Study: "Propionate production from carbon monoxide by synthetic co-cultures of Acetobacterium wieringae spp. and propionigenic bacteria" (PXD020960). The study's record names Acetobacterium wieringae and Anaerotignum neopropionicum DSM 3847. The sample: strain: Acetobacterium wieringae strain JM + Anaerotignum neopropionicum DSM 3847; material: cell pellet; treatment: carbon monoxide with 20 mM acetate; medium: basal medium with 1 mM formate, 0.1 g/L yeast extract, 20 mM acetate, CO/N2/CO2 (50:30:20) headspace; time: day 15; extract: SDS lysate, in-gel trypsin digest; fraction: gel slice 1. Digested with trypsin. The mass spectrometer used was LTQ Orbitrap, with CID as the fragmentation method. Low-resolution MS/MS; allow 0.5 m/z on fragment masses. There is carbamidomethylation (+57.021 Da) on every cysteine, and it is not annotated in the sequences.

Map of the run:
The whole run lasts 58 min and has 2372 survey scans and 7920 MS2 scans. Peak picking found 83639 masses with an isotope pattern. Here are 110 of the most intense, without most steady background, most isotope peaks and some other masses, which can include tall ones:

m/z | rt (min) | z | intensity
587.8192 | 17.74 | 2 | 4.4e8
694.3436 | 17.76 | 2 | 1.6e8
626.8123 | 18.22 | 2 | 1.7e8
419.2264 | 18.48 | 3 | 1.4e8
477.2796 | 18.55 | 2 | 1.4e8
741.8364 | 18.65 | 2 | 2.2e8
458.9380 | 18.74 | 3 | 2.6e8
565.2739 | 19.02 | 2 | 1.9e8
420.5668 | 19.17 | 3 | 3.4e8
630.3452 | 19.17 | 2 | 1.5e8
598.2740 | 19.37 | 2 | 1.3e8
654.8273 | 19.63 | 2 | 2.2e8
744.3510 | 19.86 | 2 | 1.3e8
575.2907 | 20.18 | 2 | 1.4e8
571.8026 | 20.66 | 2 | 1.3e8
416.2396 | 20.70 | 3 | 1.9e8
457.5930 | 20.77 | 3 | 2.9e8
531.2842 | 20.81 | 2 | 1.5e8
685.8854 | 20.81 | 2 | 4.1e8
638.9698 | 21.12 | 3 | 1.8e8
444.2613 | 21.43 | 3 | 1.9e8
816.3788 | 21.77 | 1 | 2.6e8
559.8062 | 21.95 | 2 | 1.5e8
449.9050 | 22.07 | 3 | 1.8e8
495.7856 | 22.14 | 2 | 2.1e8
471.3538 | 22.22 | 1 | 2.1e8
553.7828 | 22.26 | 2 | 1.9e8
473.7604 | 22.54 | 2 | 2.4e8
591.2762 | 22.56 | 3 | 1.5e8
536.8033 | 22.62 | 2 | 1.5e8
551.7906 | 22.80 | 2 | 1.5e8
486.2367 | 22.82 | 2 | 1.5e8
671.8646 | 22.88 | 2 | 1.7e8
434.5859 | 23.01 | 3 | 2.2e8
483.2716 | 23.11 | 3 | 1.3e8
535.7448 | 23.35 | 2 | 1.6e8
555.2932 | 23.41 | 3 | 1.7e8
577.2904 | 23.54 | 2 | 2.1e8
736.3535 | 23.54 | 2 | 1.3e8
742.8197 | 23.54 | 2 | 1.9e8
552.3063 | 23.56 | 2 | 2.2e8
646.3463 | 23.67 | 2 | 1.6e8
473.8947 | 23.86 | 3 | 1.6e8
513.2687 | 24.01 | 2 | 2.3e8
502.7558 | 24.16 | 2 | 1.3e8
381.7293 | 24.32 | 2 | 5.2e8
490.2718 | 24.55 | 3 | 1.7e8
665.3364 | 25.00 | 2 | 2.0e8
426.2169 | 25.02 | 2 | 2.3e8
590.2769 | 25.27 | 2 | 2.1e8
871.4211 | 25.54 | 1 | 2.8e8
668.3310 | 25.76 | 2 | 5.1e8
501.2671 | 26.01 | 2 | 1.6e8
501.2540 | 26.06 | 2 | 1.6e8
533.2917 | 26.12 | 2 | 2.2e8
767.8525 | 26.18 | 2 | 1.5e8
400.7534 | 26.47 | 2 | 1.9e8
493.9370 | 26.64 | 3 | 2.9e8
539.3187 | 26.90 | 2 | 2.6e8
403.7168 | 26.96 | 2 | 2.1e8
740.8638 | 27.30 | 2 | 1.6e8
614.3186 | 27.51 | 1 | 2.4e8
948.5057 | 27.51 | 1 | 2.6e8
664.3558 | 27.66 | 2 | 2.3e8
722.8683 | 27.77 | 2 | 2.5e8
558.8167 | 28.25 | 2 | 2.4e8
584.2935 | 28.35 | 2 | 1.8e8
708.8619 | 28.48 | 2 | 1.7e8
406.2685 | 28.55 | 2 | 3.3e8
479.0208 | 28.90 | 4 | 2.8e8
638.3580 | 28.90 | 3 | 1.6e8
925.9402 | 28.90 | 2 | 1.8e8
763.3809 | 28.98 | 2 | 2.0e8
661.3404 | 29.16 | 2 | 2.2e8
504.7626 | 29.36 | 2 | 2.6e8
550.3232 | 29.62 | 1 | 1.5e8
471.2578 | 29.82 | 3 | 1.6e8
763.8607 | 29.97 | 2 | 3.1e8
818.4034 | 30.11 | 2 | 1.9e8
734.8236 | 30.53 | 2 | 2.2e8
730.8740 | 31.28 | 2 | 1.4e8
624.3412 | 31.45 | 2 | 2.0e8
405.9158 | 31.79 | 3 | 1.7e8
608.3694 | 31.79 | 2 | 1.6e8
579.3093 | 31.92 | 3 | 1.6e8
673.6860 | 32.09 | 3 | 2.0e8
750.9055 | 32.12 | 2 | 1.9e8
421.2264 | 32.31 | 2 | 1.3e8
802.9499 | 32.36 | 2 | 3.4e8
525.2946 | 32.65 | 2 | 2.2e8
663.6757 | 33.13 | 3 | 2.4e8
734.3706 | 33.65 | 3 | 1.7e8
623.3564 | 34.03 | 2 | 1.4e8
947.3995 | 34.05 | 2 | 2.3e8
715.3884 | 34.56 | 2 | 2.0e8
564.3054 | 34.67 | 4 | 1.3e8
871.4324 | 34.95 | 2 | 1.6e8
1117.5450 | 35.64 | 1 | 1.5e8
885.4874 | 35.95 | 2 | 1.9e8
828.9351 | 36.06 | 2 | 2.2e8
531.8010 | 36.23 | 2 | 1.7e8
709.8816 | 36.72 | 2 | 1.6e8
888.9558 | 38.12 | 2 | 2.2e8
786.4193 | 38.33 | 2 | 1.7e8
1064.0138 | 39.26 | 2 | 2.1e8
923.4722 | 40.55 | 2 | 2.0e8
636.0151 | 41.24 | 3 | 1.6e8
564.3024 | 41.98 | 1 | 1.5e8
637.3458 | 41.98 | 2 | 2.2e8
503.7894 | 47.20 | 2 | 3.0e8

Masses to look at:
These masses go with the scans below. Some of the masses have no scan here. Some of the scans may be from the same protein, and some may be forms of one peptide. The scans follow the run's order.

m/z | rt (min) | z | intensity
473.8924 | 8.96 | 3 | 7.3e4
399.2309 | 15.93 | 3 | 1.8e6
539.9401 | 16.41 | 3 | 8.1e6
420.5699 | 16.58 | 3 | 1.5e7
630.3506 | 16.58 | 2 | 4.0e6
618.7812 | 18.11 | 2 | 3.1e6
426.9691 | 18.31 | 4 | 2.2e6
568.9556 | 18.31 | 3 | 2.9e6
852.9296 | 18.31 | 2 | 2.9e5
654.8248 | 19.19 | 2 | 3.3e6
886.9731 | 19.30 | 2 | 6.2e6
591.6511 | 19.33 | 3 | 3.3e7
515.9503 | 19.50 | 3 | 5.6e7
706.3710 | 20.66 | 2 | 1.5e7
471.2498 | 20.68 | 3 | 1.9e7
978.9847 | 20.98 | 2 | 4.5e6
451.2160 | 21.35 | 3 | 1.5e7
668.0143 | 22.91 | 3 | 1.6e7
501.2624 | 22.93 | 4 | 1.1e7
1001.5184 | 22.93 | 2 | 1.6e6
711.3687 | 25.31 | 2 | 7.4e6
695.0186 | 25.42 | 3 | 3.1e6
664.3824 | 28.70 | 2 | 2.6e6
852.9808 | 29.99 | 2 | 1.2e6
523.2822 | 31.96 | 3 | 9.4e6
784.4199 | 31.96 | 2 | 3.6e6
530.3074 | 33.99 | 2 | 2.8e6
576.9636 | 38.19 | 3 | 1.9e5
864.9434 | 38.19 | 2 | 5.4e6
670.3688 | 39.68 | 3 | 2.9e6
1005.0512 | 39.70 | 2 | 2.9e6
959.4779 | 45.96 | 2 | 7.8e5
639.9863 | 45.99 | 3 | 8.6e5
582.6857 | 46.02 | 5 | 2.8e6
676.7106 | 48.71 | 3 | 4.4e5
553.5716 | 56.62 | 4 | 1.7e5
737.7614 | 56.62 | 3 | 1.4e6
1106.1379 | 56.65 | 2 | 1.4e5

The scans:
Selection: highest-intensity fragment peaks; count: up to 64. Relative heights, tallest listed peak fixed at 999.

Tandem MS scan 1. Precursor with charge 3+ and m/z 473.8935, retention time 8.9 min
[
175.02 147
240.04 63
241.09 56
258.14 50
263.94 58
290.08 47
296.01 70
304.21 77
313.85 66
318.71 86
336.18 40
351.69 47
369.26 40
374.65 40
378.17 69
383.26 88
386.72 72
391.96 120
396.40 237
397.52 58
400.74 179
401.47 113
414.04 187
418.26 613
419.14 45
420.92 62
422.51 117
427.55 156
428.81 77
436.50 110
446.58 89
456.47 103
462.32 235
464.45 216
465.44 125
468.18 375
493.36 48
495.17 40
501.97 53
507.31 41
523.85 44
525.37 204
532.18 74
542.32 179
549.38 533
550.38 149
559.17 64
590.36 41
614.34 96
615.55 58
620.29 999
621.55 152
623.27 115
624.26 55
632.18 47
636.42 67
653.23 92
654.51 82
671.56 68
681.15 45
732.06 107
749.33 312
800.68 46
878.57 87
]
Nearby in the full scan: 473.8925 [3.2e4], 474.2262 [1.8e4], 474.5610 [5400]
Candidates:
1. RKEQEEAMNER: 99%
Annotated peaks: y1 175.02, y2 304.21, y3 418.26, y4 549.38, y5 620.29, y6 749.33, b4 542.32, b5^2+ 336.18, b6^2+ 400.74, b7^2+ 436.50, b8^2+ 501.97, y4-NH3 532.18, b4-NH3 525.37, b10-H2O^2+ 614.34, b10^2+ or y10-H2O^2+ 623.27, precursor-H2O^3+ 468.18, y3 isotope 419.14, y4 isotope 550.38

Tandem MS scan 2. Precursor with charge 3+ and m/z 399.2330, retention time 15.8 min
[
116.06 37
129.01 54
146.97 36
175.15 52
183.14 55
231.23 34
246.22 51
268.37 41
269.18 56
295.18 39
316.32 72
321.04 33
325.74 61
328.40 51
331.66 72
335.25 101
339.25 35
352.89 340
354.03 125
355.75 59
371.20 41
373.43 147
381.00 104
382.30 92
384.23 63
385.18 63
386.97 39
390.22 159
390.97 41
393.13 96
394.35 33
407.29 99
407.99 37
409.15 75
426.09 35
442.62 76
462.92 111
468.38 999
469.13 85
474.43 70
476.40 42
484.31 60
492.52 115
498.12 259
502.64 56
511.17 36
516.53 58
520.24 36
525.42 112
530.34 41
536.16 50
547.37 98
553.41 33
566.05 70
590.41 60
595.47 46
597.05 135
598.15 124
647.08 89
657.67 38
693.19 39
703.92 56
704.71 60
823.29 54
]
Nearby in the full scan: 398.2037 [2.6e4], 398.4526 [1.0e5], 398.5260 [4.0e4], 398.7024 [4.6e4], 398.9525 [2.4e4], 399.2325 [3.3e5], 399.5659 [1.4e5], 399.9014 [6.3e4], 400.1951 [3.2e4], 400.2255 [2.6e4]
Candidates:
1. IKHLPAYPEK: 95%
Annotated peaks: y1 146.97, y3 373.43, y4 536.16, y6^2+ 352.89, b4 492.52, b9^2+ 525.42

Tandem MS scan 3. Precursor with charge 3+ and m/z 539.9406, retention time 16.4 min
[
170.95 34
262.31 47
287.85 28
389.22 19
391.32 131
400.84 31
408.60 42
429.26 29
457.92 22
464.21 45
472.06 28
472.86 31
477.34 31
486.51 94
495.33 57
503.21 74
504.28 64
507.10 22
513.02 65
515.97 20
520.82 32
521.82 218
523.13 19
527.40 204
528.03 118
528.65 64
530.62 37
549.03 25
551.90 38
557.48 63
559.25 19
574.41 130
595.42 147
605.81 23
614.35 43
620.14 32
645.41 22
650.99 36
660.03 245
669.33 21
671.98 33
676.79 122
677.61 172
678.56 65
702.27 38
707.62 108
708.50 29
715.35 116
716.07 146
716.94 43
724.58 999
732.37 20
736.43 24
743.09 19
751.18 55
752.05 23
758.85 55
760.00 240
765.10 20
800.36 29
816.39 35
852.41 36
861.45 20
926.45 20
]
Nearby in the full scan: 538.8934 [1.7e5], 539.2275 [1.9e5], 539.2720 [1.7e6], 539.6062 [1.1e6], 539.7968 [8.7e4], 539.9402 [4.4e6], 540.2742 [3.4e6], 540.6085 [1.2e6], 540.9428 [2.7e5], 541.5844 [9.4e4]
Candidates:
1. VAEESIKENNLESR: 99%
Annotated peaks: y2 262.31, y3 391.32, y6 732.37, y7 861.45, y8^2+ 495.33, y9^2+ 551.90, y10^2+ 595.42, y11^2+ 660.03, y12^2+ 724.58, y13^2+ 760.00, b4 429.26, y8-H2O^2+ or y4-H2O 486.51, y6-NH3 or y12-H2O^2+ 715.35

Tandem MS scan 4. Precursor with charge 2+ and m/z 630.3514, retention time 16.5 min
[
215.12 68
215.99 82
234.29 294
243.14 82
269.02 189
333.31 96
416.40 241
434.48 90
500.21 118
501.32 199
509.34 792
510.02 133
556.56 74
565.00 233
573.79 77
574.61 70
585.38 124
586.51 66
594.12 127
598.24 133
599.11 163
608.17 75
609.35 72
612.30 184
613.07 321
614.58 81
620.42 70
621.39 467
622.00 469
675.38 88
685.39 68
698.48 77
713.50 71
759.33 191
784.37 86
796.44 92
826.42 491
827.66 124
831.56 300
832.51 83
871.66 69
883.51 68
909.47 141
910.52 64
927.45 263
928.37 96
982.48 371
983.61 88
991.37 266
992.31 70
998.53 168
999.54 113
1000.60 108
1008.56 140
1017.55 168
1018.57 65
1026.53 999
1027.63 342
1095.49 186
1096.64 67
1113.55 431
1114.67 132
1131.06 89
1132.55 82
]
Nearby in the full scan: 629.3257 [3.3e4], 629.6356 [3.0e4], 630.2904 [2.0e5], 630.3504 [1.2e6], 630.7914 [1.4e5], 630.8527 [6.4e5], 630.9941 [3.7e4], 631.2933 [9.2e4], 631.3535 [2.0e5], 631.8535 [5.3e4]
Candidates:
1. IEADRLQTVSK: 99%
Annotated peaks: y3 333.31, y6 675.38, y7 831.56, y7^2+ 416.40, y9 1017.55, y9^2+ 509.34, y10^2+ 573.79, b2 243.14, b5 585.38, b6 698.48, b7 826.42, b8 927.45, b9 1026.53, b10 1113.55, b8-H2O 909.47, b9-H2O 1008.56, b10-H2O 1095.49, a2 215.12, a9 998.53, precursor-H2O^2+ 621.39, y7 isotope 832.51, b8 isotope 928.37, y9 isotope 1018.57, b9 isotope 1027.63, b10 isotope 1114.67

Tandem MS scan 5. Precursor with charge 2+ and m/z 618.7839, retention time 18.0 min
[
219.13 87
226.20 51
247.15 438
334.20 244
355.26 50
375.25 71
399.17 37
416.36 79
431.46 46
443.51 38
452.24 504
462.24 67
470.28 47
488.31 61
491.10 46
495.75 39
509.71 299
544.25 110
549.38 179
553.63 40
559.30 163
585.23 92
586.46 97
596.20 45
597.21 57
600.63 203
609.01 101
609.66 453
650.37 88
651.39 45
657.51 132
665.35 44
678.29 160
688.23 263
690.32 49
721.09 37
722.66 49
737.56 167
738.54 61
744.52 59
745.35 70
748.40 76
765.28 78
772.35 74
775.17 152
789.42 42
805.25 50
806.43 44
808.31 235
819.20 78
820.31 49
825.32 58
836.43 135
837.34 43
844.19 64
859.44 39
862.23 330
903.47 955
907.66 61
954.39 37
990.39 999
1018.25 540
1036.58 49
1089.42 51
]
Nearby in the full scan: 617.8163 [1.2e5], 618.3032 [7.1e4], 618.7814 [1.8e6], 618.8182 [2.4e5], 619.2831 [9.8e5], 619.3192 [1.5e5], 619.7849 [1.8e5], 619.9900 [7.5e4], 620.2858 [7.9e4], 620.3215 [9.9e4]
Candidates:
1. FADPQESSKPM: 99%
Annotated peaks: y2 247.15, y3 375.25, y4 462.24, y5 549.38, y6 678.29, y8 903.47, y8^2+ 452.24, y9 1018.25, y9^2+ 509.71, y10 1089.42, b2 219.13, b3 334.20, b5 559.30, b6 688.23, b7 775.17, b8 862.23, b9 990.39, b10^2+ 544.25, y7-NH3 789.42, precursor-H2O^2+ 609.66

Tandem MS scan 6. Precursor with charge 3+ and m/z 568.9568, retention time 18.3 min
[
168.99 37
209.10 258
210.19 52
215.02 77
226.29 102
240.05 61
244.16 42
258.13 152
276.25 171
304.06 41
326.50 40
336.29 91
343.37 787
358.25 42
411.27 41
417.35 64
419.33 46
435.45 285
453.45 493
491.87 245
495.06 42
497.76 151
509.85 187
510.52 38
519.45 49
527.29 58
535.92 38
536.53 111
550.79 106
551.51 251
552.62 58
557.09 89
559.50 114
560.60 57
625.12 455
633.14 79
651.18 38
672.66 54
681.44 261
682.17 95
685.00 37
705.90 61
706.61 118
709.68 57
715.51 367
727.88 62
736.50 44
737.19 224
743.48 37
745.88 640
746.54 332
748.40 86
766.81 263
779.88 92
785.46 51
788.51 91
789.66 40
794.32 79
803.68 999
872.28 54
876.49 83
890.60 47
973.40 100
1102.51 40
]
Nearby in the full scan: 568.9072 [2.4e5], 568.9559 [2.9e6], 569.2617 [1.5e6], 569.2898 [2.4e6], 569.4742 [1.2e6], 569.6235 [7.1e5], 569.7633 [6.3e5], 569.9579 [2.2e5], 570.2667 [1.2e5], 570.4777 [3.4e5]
Candidates:
1. VDELTEKEKEVEEK: 99%
Annotated peaks: y2 276.25, y5 633.14, y7 890.60, y8^2+ 509.85, y10^2+ 625.12, y11^2+ 681.44, y12^2+ 745.88, y12^3+ 497.76, y13^2+ 803.68, b2 215.02, b12^2+ 715.51, b13^2+ 779.88, y2-H2O 258.13, y6-H2O 743.48, b12-H2O^2+ 706.61

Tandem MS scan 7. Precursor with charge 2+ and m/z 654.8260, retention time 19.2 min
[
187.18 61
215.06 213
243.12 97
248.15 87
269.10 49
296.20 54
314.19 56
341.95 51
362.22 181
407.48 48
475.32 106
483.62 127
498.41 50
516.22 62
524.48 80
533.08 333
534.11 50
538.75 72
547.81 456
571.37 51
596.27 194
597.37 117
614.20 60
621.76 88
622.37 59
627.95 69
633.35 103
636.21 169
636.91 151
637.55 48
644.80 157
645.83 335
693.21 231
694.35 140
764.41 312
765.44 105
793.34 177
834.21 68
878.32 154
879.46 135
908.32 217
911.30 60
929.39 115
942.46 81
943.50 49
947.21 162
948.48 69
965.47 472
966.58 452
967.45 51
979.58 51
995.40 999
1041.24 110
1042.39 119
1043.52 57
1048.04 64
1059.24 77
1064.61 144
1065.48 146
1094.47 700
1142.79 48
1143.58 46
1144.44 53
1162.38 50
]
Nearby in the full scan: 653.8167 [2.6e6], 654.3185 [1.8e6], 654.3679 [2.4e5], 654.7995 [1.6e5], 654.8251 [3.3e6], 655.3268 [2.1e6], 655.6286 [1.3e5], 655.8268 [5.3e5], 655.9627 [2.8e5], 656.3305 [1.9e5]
Candidates:
1. TLVSDCGTITNK: 99%
Annotated peaks: y3 362.22, y4 475.32, y6 633.35, y7 793.34, y8 908.32, y9 995.40, y10 1094.47, y10^2+ 547.81, b2 215.06, b3 314.19, b5 516.22, b8 834.21, b11 1162.38, y2-H2O 243.12, y10-H2O^2+ 538.75, b3-H2O 296.20, b9-H2O 929.39, b11-H2O 1144.44, a2 187.18, precursor-H2O^2+ 645.83

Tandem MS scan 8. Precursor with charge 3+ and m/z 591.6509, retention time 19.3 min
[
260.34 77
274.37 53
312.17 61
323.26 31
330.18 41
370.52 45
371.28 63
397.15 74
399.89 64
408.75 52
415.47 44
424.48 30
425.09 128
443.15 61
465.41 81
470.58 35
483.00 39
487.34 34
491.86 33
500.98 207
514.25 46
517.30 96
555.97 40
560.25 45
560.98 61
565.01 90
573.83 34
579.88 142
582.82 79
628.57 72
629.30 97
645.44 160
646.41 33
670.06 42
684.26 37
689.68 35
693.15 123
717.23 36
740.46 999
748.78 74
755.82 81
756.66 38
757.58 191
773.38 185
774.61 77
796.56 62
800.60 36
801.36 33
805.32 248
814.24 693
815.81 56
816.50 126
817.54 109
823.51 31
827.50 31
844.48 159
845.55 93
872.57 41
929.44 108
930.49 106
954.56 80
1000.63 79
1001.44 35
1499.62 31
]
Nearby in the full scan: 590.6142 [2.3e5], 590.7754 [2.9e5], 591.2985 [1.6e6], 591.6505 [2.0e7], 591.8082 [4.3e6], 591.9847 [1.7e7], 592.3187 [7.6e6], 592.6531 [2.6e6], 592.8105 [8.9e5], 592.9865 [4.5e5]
Candidates:
1. KTEQETVLAQQQEIK: 99%
Annotated peaks: y2 260.34, y4 517.30, y5 645.44, y5^2+ 323.26, y6 773.38, y7 844.48, b4 487.34, b6 717.23, b7 816.50, b7^2+ 408.75, b8 929.44, b8^2+ 465.41, b9 1000.63, b9^2+ 500.98, b10^2+ 565.01, b11^2+ 629.30, b12^2+ 693.15, b13^2+ 757.58, b14^2+ 814.24, y3-H2O 371.28, b14-H2O^2+ or b14-NH3^2+ 805.32, y5 isotope 646.41, y7 isotope 845.55, b9 isotope 1001.44

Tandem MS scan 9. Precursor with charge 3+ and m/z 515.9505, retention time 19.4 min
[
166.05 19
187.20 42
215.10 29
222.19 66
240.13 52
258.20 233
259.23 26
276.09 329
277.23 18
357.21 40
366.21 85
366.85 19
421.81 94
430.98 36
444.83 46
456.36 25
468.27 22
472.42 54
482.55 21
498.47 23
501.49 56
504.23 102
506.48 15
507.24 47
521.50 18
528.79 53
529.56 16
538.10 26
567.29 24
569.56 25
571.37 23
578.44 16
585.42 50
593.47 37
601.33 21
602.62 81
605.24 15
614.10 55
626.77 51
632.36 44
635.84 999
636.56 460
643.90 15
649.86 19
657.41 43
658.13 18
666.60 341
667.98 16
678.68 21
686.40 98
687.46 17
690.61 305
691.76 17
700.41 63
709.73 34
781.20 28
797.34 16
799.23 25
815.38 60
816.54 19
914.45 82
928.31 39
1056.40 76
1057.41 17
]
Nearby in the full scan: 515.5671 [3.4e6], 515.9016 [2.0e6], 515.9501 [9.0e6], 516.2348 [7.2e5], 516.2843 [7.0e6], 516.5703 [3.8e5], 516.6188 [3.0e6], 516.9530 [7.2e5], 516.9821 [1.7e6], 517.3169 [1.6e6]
Candidates:
1. GIAETITQTLLEEK: 75%
Annotated peaks: y2 276.09, y7^2+ 430.98, y9^2+ 538.10, b6 585.42, b7 686.40, b11^2+ 571.37, b12^2+ 635.84, b13^2+ 700.41, y2-H2O 258.20, y7-H2O^2+ 421.81, b6-H2O 567.29, b7 isotope 687.46

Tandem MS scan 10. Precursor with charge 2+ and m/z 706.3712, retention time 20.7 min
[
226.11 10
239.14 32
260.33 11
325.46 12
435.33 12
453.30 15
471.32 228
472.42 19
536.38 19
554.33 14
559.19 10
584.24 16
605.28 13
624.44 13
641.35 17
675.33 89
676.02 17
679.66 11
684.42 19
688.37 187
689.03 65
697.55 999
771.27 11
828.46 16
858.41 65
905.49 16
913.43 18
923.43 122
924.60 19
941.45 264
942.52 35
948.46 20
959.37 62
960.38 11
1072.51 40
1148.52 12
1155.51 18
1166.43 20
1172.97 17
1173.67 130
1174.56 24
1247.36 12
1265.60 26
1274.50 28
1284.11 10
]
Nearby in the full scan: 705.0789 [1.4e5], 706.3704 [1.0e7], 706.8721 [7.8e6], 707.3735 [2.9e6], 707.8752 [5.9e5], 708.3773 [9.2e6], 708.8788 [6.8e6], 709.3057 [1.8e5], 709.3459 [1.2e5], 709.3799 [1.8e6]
Candidates:
1. HTTLTGCGIPQVK: 99%
Annotated peaks: y4 471.32, y8 858.41, y9 959.37, y10 1072.51, y11 1173.67, y12 1274.50, b2 239.14, b9 941.45, b11 1166.43, b12 1265.60, b9-H2O 923.43, precursor-H2O^2+ 697.55, y4 isotope 472.42, b9-H2O isotope 924.60, y9 isotope 960.38, y11 isotope 1174.56

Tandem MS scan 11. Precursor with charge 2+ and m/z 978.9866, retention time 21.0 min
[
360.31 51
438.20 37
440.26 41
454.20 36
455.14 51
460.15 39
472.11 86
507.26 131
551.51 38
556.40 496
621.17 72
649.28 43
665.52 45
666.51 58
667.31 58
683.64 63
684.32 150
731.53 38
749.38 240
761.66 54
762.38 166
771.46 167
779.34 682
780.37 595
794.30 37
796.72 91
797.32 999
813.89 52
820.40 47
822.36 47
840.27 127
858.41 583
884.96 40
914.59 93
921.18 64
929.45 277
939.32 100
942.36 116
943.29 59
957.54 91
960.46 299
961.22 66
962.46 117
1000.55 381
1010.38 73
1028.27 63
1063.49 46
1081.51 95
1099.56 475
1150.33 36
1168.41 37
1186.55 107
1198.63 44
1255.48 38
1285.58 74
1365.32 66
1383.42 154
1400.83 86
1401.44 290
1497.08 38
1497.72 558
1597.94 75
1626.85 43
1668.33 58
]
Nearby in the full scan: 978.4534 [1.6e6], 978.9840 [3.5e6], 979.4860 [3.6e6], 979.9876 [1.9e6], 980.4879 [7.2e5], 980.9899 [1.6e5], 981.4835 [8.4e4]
Candidates:
1. STAAEPDSVVAASSQPVAGGR: 99%
Annotated peaks: y4 360.31, y6 556.40, y7 684.32, y8 771.46, y10 929.45, y11 1000.55, y12 1099.56, y13 1198.63, y14 1285.58, y15 1400.83, y16 1497.72, y16^2+ 749.38, y17 1626.85, y17^2+ 813.89, y19^2+ 884.96, b5 460.15, b10 957.54, b13 1186.55, y7-H2O 666.51, y7-NH3 667.31, b9-H2O 840.27, b10-H2O 939.32, b11-H2O 1010.38, b12-H2O 1081.51, b14-H2O 1255.48, y9 or b9 858.41

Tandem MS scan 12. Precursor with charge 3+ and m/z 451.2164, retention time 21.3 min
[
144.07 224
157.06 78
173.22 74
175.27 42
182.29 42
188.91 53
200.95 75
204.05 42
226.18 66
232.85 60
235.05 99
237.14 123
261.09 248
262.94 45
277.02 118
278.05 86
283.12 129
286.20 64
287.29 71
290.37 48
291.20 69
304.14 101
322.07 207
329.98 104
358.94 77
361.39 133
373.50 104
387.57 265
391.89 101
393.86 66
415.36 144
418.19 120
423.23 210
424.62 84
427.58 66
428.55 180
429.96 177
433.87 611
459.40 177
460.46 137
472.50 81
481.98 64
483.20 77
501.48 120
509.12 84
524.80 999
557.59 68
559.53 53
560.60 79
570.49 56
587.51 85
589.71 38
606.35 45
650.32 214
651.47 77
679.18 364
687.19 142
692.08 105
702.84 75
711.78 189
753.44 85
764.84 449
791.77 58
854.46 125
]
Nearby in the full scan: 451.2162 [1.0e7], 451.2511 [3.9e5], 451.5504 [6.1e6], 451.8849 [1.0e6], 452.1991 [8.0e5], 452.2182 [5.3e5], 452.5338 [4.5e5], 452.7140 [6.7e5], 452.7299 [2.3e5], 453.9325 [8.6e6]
Candidates: no peptide assigned

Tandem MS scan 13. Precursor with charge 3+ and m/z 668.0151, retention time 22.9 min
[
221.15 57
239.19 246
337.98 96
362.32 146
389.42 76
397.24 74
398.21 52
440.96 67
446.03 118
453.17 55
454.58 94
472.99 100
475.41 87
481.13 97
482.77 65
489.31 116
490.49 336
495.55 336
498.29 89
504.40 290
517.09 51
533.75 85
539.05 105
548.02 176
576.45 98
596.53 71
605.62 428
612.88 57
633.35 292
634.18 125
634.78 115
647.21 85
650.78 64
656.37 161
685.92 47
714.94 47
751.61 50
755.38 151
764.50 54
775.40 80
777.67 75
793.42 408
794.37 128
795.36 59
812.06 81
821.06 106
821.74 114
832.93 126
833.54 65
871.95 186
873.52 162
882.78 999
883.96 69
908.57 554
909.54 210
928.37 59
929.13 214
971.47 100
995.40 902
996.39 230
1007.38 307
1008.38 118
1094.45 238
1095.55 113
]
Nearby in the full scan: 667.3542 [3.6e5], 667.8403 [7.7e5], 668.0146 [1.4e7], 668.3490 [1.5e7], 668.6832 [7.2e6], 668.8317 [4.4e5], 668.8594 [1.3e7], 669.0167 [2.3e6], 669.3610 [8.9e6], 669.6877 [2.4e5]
Relative to scan 7, the neutral mass is about 693.39 Da heavier. Recurring here: scan 7's y3, y4, y6, y7, y9 and y10. Shifted by that mass: scan 7's b3 to 1007.38 (b9 here).
Candidates:
1. THVDKLTLVSDCGTITNK: 99%
Annotated peaks: y3 362.32, y4 475.41, y5 576.45, y6 633.35, y7 793.42, y7^2+ 397.24, y9 995.40, y9^2+ 498.29, y10 1094.45, y15^2+ 832.93, y16^2+ 882.78, b2 239.19, b4 453.17, b9 1007.38, b9^2+ 504.40, b11^2+ 605.62, b14^2+ 764.50, b15^2+ 821.06, b17^2+ 928.37, b2-H2O 221.15, b9-H2O^2+ 495.55, b14-H2O^2+ 755.38, b15-H2O^2+ 812.06, b10-H2O^2+ or y10-H2O^2+ 539.05, y10^2+ or b10^2+ 548.02, y8 or b8 908.57, y6 isotope 634.18, y7 isotope 794.37, y9 isotope 996.39, b9 isotope 1008.38, y10 isotope 1095.55

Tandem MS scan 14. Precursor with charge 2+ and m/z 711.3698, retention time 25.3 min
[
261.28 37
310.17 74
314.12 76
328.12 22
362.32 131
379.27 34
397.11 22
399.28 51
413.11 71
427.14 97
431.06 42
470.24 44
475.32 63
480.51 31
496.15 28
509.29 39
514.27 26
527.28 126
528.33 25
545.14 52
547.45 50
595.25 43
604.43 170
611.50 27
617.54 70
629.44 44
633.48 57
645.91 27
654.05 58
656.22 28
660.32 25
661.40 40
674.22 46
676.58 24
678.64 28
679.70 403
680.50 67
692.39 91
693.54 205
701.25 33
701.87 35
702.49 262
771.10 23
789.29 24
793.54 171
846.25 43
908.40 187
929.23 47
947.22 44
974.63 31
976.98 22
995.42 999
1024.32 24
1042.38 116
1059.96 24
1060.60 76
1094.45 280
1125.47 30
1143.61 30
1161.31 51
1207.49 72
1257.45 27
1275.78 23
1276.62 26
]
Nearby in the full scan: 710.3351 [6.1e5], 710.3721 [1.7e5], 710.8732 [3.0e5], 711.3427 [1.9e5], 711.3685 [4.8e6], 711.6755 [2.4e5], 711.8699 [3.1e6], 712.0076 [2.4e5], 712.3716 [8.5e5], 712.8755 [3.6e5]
Compared with scan 7, this peptide measures about 113.09 Da heavier. Shared peaks include scan 7's y3, y4, y6, y7, y8, y9 and y10. Moved by the same mass, divided by the ion's charge: scan 7's b2 to 328.12 (b3 here), b3 to 427.14 (b4 here), b5 to 629.44 (b6 here), b11 to 1275.78 (b12 here), y10^2+ to 604.43 (y11^2+ here).
Candidates:
1. LTLVSDCGTITNK: 99%
Annotated peaks: y2 261.28, y3 362.32, y4 475.32, y6 633.48, y7 793.54, y8 908.40, y9 995.42, y10 1094.45, y11 1207.49, y11^2+ 604.43, b3 328.12, b4 427.14, b5 514.27, b6 629.44, b7 789.29, b10 1060.60, b12 1275.78, b3-H2O 310.17, b10-H2O 1042.38, b11-H2O 1143.61, a4 399.28, precursor-H2O^2+ 702.49

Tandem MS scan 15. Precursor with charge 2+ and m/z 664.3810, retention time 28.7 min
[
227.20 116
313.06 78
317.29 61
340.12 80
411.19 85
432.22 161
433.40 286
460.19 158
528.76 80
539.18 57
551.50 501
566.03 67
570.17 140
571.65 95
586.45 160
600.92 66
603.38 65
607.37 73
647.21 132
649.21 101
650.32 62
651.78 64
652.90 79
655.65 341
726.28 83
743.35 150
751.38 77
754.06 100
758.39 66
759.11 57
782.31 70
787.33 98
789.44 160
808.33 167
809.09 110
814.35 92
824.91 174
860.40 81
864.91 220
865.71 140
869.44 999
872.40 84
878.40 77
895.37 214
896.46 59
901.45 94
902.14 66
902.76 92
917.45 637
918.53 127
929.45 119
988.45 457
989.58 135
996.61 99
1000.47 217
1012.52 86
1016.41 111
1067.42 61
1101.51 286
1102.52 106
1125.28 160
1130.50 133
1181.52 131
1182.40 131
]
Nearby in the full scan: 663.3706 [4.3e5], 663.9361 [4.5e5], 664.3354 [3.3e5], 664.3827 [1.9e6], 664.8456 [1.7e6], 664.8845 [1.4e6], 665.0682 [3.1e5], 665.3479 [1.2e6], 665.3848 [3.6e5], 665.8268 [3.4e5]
Candidates:
1. LIIAGANELTANK: 99%
Annotated peaks: y4 433.40, y7 789.44, y8 860.40, y9 917.45, y10 988.45, y11 1101.51, y11^2+ 551.50, b2 227.20, b3 340.12, b4 411.19, b6 539.18, b8 782.31, b9 895.37, b10 996.61, b11 1067.42, b12 1181.52, b9-NH3 878.40, precursor-H2O^2+ 655.65, b9 isotope 896.46, y9 isotope 918.53, y10 isotope 989.58, y11 isotope 1102.52

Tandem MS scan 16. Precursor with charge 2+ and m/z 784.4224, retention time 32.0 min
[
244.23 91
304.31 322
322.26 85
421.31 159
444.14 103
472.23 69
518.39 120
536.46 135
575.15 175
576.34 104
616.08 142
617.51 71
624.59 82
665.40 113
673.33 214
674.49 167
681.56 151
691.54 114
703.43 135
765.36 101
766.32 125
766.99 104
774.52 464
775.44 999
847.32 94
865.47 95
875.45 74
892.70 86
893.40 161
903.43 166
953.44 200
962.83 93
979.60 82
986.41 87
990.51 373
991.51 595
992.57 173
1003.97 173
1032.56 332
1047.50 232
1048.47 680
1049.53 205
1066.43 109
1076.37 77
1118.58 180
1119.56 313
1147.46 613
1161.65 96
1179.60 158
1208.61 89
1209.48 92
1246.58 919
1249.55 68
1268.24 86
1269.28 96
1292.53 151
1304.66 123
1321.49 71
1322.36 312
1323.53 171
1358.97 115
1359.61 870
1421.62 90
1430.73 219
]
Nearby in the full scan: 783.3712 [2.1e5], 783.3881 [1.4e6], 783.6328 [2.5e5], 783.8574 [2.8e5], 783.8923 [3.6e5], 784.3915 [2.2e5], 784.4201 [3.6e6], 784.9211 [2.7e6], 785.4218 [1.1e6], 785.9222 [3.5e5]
Candidates:
1. HAIVDESINSLIEK: 99%
Annotated peaks: y6 703.43, y8 903.43, y9 1032.56, y10 1147.46, y11 1246.58, y12 1359.61, y13 1430.73, b3 322.26, b4 421.31, b6 665.40, b8 865.47, b10 1066.43, b11 1179.60, b12 1292.53, b13 1421.62, b8-H2O 847.32, b10-H2O 1048.47, precursor-H2O^2+ 775.44, b10-H2O isotope 1049.53

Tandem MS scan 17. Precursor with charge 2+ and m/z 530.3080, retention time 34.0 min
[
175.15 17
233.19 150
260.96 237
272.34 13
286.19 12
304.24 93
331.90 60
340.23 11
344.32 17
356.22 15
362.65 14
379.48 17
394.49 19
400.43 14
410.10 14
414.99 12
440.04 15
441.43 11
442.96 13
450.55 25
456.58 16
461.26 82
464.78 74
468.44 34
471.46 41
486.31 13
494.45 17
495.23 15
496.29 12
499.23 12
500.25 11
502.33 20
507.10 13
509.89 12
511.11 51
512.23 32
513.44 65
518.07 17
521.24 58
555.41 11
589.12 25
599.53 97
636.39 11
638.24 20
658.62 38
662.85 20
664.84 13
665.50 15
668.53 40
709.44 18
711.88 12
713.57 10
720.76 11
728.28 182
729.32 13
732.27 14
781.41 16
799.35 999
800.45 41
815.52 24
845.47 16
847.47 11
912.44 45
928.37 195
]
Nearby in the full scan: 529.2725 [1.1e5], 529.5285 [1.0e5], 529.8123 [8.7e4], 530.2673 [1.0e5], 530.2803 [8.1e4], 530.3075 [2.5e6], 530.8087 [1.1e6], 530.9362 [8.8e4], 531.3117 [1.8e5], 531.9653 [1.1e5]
Candidates:
1. FLAEKPELL: 99%
Annotated peaks: y5 599.53, y6 728.28, y7 799.35, y8 912.44, b2 260.96, b4 461.26, b5 589.12, b7 815.52, b8 928.37, b8^2+ 464.78, a2 233.19, a3 304.24, precursor-H2O^2+ 521.24, y6 isotope 729.32, y7 isotope 800.45

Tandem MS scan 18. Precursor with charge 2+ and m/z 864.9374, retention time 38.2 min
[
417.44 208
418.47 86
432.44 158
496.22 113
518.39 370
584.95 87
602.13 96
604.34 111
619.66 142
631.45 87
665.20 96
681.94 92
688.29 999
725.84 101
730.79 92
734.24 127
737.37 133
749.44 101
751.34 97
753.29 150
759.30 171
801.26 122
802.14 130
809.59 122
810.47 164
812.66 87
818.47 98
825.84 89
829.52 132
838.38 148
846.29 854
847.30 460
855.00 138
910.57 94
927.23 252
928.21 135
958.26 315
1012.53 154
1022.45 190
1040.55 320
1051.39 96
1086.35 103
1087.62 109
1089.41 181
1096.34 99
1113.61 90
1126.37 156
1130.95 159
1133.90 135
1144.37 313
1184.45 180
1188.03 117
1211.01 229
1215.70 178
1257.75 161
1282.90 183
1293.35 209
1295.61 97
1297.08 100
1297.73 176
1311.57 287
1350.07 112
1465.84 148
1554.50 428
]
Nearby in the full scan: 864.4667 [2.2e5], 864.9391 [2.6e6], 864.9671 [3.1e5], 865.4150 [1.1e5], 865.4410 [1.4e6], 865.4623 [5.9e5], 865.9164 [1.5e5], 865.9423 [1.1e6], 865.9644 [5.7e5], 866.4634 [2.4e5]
Candidates:
1. SVDLVAGEGENLLDAAR: 90%
Annotated peaks: y9 958.26, y10 1087.62, y11 1144.37, y12 1215.70, b12 1184.45, b13 1297.73, b16 1554.50, b5-H2O 496.22, b8-H2O 753.29

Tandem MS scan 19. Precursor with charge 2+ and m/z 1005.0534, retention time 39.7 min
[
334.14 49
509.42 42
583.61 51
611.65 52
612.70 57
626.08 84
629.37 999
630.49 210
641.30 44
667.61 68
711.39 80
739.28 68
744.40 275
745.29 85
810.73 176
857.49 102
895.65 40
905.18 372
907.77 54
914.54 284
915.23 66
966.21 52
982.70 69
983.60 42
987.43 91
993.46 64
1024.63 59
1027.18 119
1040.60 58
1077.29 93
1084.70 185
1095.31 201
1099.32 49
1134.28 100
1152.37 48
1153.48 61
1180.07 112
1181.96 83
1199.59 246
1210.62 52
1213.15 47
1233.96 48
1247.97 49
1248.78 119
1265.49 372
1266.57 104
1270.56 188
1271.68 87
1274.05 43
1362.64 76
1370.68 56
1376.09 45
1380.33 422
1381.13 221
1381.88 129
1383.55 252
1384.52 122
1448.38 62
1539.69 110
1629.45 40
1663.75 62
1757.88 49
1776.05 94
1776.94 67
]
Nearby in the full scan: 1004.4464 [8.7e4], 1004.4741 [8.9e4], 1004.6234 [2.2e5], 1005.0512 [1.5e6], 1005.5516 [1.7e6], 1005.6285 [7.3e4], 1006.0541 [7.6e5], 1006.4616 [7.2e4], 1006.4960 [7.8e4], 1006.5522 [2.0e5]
Candidates:
1. ISPTAGVIADGLGIDPGQISK: 99%
Annotated peaks: y6 629.37, y7 744.40, y8 857.49, y9 914.54, y11 1084.70, y12 1199.59, y13 1270.56, y14 1383.55, y16 1539.69, y19^2+ 905.18, b7 626.08, b8 739.28, b9 810.73, b11 982.70, b14 1265.49, b19 1776.05, b6-H2O 509.42, b15-H2O 1362.64, b19-H2O 1757.88, a8 711.39, y6 isotope 630.49, y7 isotope 745.29, b11 isotope 983.60, b14 isotope 1266.57, y13 isotope 1271.68, y14 isotope 1384.52, b19 isotope 1776.94

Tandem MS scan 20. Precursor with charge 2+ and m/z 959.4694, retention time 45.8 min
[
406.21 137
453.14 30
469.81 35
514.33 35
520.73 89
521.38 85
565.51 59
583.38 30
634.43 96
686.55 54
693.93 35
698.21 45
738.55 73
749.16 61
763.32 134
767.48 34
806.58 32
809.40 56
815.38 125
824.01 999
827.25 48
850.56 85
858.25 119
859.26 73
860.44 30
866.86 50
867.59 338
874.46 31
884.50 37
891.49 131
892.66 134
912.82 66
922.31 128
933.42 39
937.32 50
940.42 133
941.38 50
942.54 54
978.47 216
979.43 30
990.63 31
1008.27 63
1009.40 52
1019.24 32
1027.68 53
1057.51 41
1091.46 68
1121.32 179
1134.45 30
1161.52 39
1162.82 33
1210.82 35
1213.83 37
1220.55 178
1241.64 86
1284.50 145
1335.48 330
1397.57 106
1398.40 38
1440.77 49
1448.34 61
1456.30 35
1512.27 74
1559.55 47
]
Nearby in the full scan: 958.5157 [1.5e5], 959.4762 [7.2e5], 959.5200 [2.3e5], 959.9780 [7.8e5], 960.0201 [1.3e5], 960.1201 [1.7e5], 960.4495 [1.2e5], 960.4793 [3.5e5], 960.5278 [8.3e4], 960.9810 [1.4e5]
Candidates:
1. ALSPTIDEISQELDAGMK: 90%
Annotated peaks: y4 406.21, y5 521.38, y6 634.43, y7 763.32, y8 891.49, y9 978.47, y10 1091.46, y11 1220.55, y12 1335.48, y15^2+ 824.01, y16^2+ 867.59, b6 583.38, b7 698.21, b8 827.25, b9 940.42, b10 1027.68, b12 1284.50, b13 1397.57, y8-NH3 874.46, b8-H2O 809.40, b9-H2O 922.31, b9 isotope 941.38, y9 isotope 979.43, b13 isotope 1398.40

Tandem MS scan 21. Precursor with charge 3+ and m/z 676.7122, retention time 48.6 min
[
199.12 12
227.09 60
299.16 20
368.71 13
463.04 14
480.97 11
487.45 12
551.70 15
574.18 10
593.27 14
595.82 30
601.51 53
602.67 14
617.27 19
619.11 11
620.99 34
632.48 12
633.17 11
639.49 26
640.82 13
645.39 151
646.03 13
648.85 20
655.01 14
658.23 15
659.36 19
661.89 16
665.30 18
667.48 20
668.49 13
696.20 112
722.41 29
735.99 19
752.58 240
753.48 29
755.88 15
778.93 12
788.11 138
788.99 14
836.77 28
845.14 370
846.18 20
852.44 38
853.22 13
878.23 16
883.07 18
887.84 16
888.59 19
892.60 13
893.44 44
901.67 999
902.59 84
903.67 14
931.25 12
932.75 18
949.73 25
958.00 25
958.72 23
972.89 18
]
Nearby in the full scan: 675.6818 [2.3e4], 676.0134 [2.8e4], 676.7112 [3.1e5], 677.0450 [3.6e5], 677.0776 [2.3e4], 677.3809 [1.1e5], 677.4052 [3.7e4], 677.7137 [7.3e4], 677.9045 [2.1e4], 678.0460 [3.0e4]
Candidates:
1. LLLNALTGMELLEKNEAR: 99%
Annotated peaks: y11^2+ 645.39, y12^2+ 696.20, y13^2+ 752.58, y14^2+ 788.11, y15^2+ 845.14, y16^2+ 901.67, y16^3+ 601.51, y17^2+ 958.00, b2 227.09, b7-NH3 722.41

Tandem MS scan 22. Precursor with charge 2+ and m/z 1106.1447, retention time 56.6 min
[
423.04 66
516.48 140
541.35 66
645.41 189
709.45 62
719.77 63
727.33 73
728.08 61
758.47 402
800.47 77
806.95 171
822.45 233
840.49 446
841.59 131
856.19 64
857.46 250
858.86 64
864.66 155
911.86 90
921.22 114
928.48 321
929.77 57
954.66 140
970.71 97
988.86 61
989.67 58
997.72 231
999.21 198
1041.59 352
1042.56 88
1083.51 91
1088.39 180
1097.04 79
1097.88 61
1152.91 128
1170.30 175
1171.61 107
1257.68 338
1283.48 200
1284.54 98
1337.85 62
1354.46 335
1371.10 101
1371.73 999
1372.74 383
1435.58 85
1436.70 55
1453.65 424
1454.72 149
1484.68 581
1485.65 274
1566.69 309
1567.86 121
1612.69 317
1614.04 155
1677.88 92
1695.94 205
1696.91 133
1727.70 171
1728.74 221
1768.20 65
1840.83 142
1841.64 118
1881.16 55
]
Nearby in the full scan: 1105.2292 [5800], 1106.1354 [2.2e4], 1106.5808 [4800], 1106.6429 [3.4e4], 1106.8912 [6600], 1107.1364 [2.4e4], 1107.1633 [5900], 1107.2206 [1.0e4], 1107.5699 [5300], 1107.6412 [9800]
Candidates:
1. ITGVIDKINSEIAVLEANIAK: 90%
Annotated peaks: y5 516.48, y6 645.41, y7 758.47, y8 857.46, y9 928.48, y10 1041.59, y12 1257.68, y13 1371.73, y14 1484.68, y15 1612.69, y15^2+ 806.95, y16 1727.70, y16^2+ 864.66, y17 1840.83, y17^2+ 921.22, y18^2+ 970.71, y19^2+ 999.21, b7 727.33, b8 840.49, b9 954.66, b12 1283.48, b13 1354.46, b14 1453.65, b15 1566.69, b16 1695.94, b18 1881.16, b19^2+ 997.72, b7-H2O 709.45, b8-H2O 822.45, b13-NH3 1337.85, b14-H2O 1435.58, b16-H2O 1677.88, precursor-H2O^2+ 1097.04, b8 isotope 841.59, y10 isotope 1042.56, b12 isotope 1284.54, y13 isotope 1372.74, b14 isotope 1454.72, y14 isotope 1485.65, b15 isotope 1567.86, b16 isotope 1696.91, y16 isotope 1728.74, y17 isotope 1841.64

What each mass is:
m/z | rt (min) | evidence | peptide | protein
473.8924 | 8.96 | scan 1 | RKEQEEAMNER | Peptidoglycan DD-metalloendopeptidase family protein (A0A5D0WQ24)
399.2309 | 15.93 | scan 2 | IKHLPAYPEK | Molybdopterin-dependent oxidoreductase (A0A5D0WV60)
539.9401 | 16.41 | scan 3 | VAEESIKENNLESR | Multifunctional cyclase-dehydratase-3-O-methyl transferase TcmN (A0A136WCP6)
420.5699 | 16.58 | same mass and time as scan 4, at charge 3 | IEADRLQTVSK | Peptidoglycan DD-metalloendopeptidase family protein (A0A5D0WQ24)
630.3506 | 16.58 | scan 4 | IEADRLQTVSK | Peptidoglycan DD-metalloendopeptidase family protein (A0A5D0WQ24)
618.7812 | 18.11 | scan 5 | FADPQESSKPM | Dihydrolipoamide acetyltransferase component of pyruvate dehydrogenase complex (A0ABY6HGC1)
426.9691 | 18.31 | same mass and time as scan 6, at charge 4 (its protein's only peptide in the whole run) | VDELTEKEKEVEEK | serS (rests on one peptide)
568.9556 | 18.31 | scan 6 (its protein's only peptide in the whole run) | VDELTEKEKEVEEK | serS (rests on one peptide)
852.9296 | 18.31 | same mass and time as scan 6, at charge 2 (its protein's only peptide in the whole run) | VDELTEKEKEVEEK | serS (rests on one peptide)
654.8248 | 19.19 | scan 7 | TLVSDCGTITNK | Molybdopterin-dependent oxidoreductase (A0A5D0WV60)
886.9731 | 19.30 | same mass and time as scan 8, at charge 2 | KTEQETVLAQQQEIK | Peptidoglycan DD-metalloendopeptidase family protein (A0A5D0WQ24)
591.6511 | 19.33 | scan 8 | KTEQETVLAQQQEIK | Peptidoglycan DD-metalloendopeptidase family protein (A0A5D0WQ24)
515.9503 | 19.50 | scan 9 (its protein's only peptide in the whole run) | GIAETITQTLLEEK (uncertain) | Beta-lactamase family protein (A0A5D0WJ77), if the peptide is right (rests on one peptide)
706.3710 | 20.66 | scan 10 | HTTLTGCGIPQVK | Molybdopterin-dependent oxidoreductase (A0A5D0WV60)
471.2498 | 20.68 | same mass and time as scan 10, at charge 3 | HTTLTGCGIPQVK | Molybdopterin-dependent oxidoreductase (A0A5D0WV60)
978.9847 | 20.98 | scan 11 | STAAEPDSVVAASSQPVAGGR | Dihydrolipoamide acetyltransferase component of pyruvate dehydrogenase complex (A0ABY6HGC1)
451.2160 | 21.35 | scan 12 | unknown | -
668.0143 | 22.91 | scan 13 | THVDKLTLVSDCGTITNK | Molybdopterin-dependent oxidoreductase (A0A5D0WV60)
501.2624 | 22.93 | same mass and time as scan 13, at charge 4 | THVDKLTLVSDCGTITNK | Molybdopterin-dependent oxidoreductase (A0A5D0WV60)
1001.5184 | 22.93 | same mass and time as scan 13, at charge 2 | THVDKLTLVSDCGTITNK | Molybdopterin-dependent oxidoreductase (A0A5D0WV60)
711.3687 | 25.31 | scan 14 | LTLVSDCGTITNK | Molybdopterin-dependent oxidoreductase (A0A5D0WV60)
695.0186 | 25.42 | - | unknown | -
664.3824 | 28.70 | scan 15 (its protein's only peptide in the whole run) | LIIAGANELTANK | DAK2 domain protein (A0A136WGA1) (rests on one peptide)
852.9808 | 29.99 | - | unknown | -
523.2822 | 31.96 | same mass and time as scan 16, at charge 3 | HAIVDESINSLIEK | ASKHA domain-containing protein (A0ABY6HEV3)
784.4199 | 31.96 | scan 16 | HAIVDESINSLIEK | ASKHA domain-containing protein (A0ABY6HEV3)
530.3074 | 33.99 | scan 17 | FLAEKPELL | rplM
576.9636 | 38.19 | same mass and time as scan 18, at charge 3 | SVDLVAGEGENLLDAAR | ASKHA domain-containing protein (A0ABY6HEV3)
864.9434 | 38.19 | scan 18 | SVDLVAGEGENLLDAAR | ASKHA domain-containing protein (A0ABY6HEV3)
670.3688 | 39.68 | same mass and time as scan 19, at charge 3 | ISPTAGVIADGLGIDPGQISK | Dihydrolipoamide acetyltransferase component of pyruvate dehydrogenase complex (A0ABY6HGC1)
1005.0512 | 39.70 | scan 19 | ISPTAGVIADGLGIDPGQISK | Dihydrolipoamide acetyltransferase component of pyruvate dehydrogenase complex (A0ABY6HGC1)
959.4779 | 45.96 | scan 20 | ALSPTIDEISQELDAGMK | trxA
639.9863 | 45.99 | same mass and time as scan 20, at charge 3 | ALSPTIDEISQELDAGMK | trxA
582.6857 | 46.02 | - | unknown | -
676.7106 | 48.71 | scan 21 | LLLNALTGMELLEKNEAR | Multifunctional cyclase-dehydratase-3-O-methyl transferase TcmN (A0A136WCP6)
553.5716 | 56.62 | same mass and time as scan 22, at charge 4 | ITGVIDKINSEIAVLEANIAK | Peptidoglycan DD-metalloendopeptidase family protein (A0A5D0WQ24)
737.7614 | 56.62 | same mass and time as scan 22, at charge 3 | ITGVIDKINSEIAVLEANIAK | Peptidoglycan DD-metalloendopeptidase family protein (A0A5D0WQ24)
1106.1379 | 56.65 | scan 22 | ITGVIDKINSEIAVLEANIAK | Peptidoglycan DD-metalloendopeptidase family protein (A0A5D0WQ24)

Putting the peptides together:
- Scans 1, 4, 8 and 22: 4 peptides of Peptidoglycan DD-metalloendopeptidase family protein (FXB42_08500, A0A5D0WQ24, Acetobacterium wieringae). These scans cover residues 71-91, 103-113 and 173-198 of its 389 residues.
- Scans 2, 7, 10, 13 and 14: 5 peptides of Molybdopterin-dependent oxidoreductase (FXB42_00785, A0A5D0WV60, Acetobacterium wieringae). These scans cover residues 783-800, 829-841 and 890-899 of its 908 residues.
- Scans 3 and 21: 2 peptides of Multifunctional cyclase-dehydratase-3-O-methyl transferase TcmN (tcmN_2, A0A136WCP6, Anaerotignum neopropionicum). These scans cover residues 61-78 and 208-221 of its 340 residues.
- Scans 5, 11 and 19: 3 peptides of Dihydrolipoamide acetyltransferase component of pyruvate dehydrogenase complex (LNN31_03925, A0ABY6HGC1, Acetobacterium wieringae). These scans cover residues 102-122, 171-191 and 212-222 of its 438 residues.
- Scans 16 and 18: 2 peptides of ASKHA domain-containing protein (LNN31_14590, A0ABY6HEV3, Acetobacterium wieringae). These scans cover residues 13-29 and 273-286 of its 641 residues.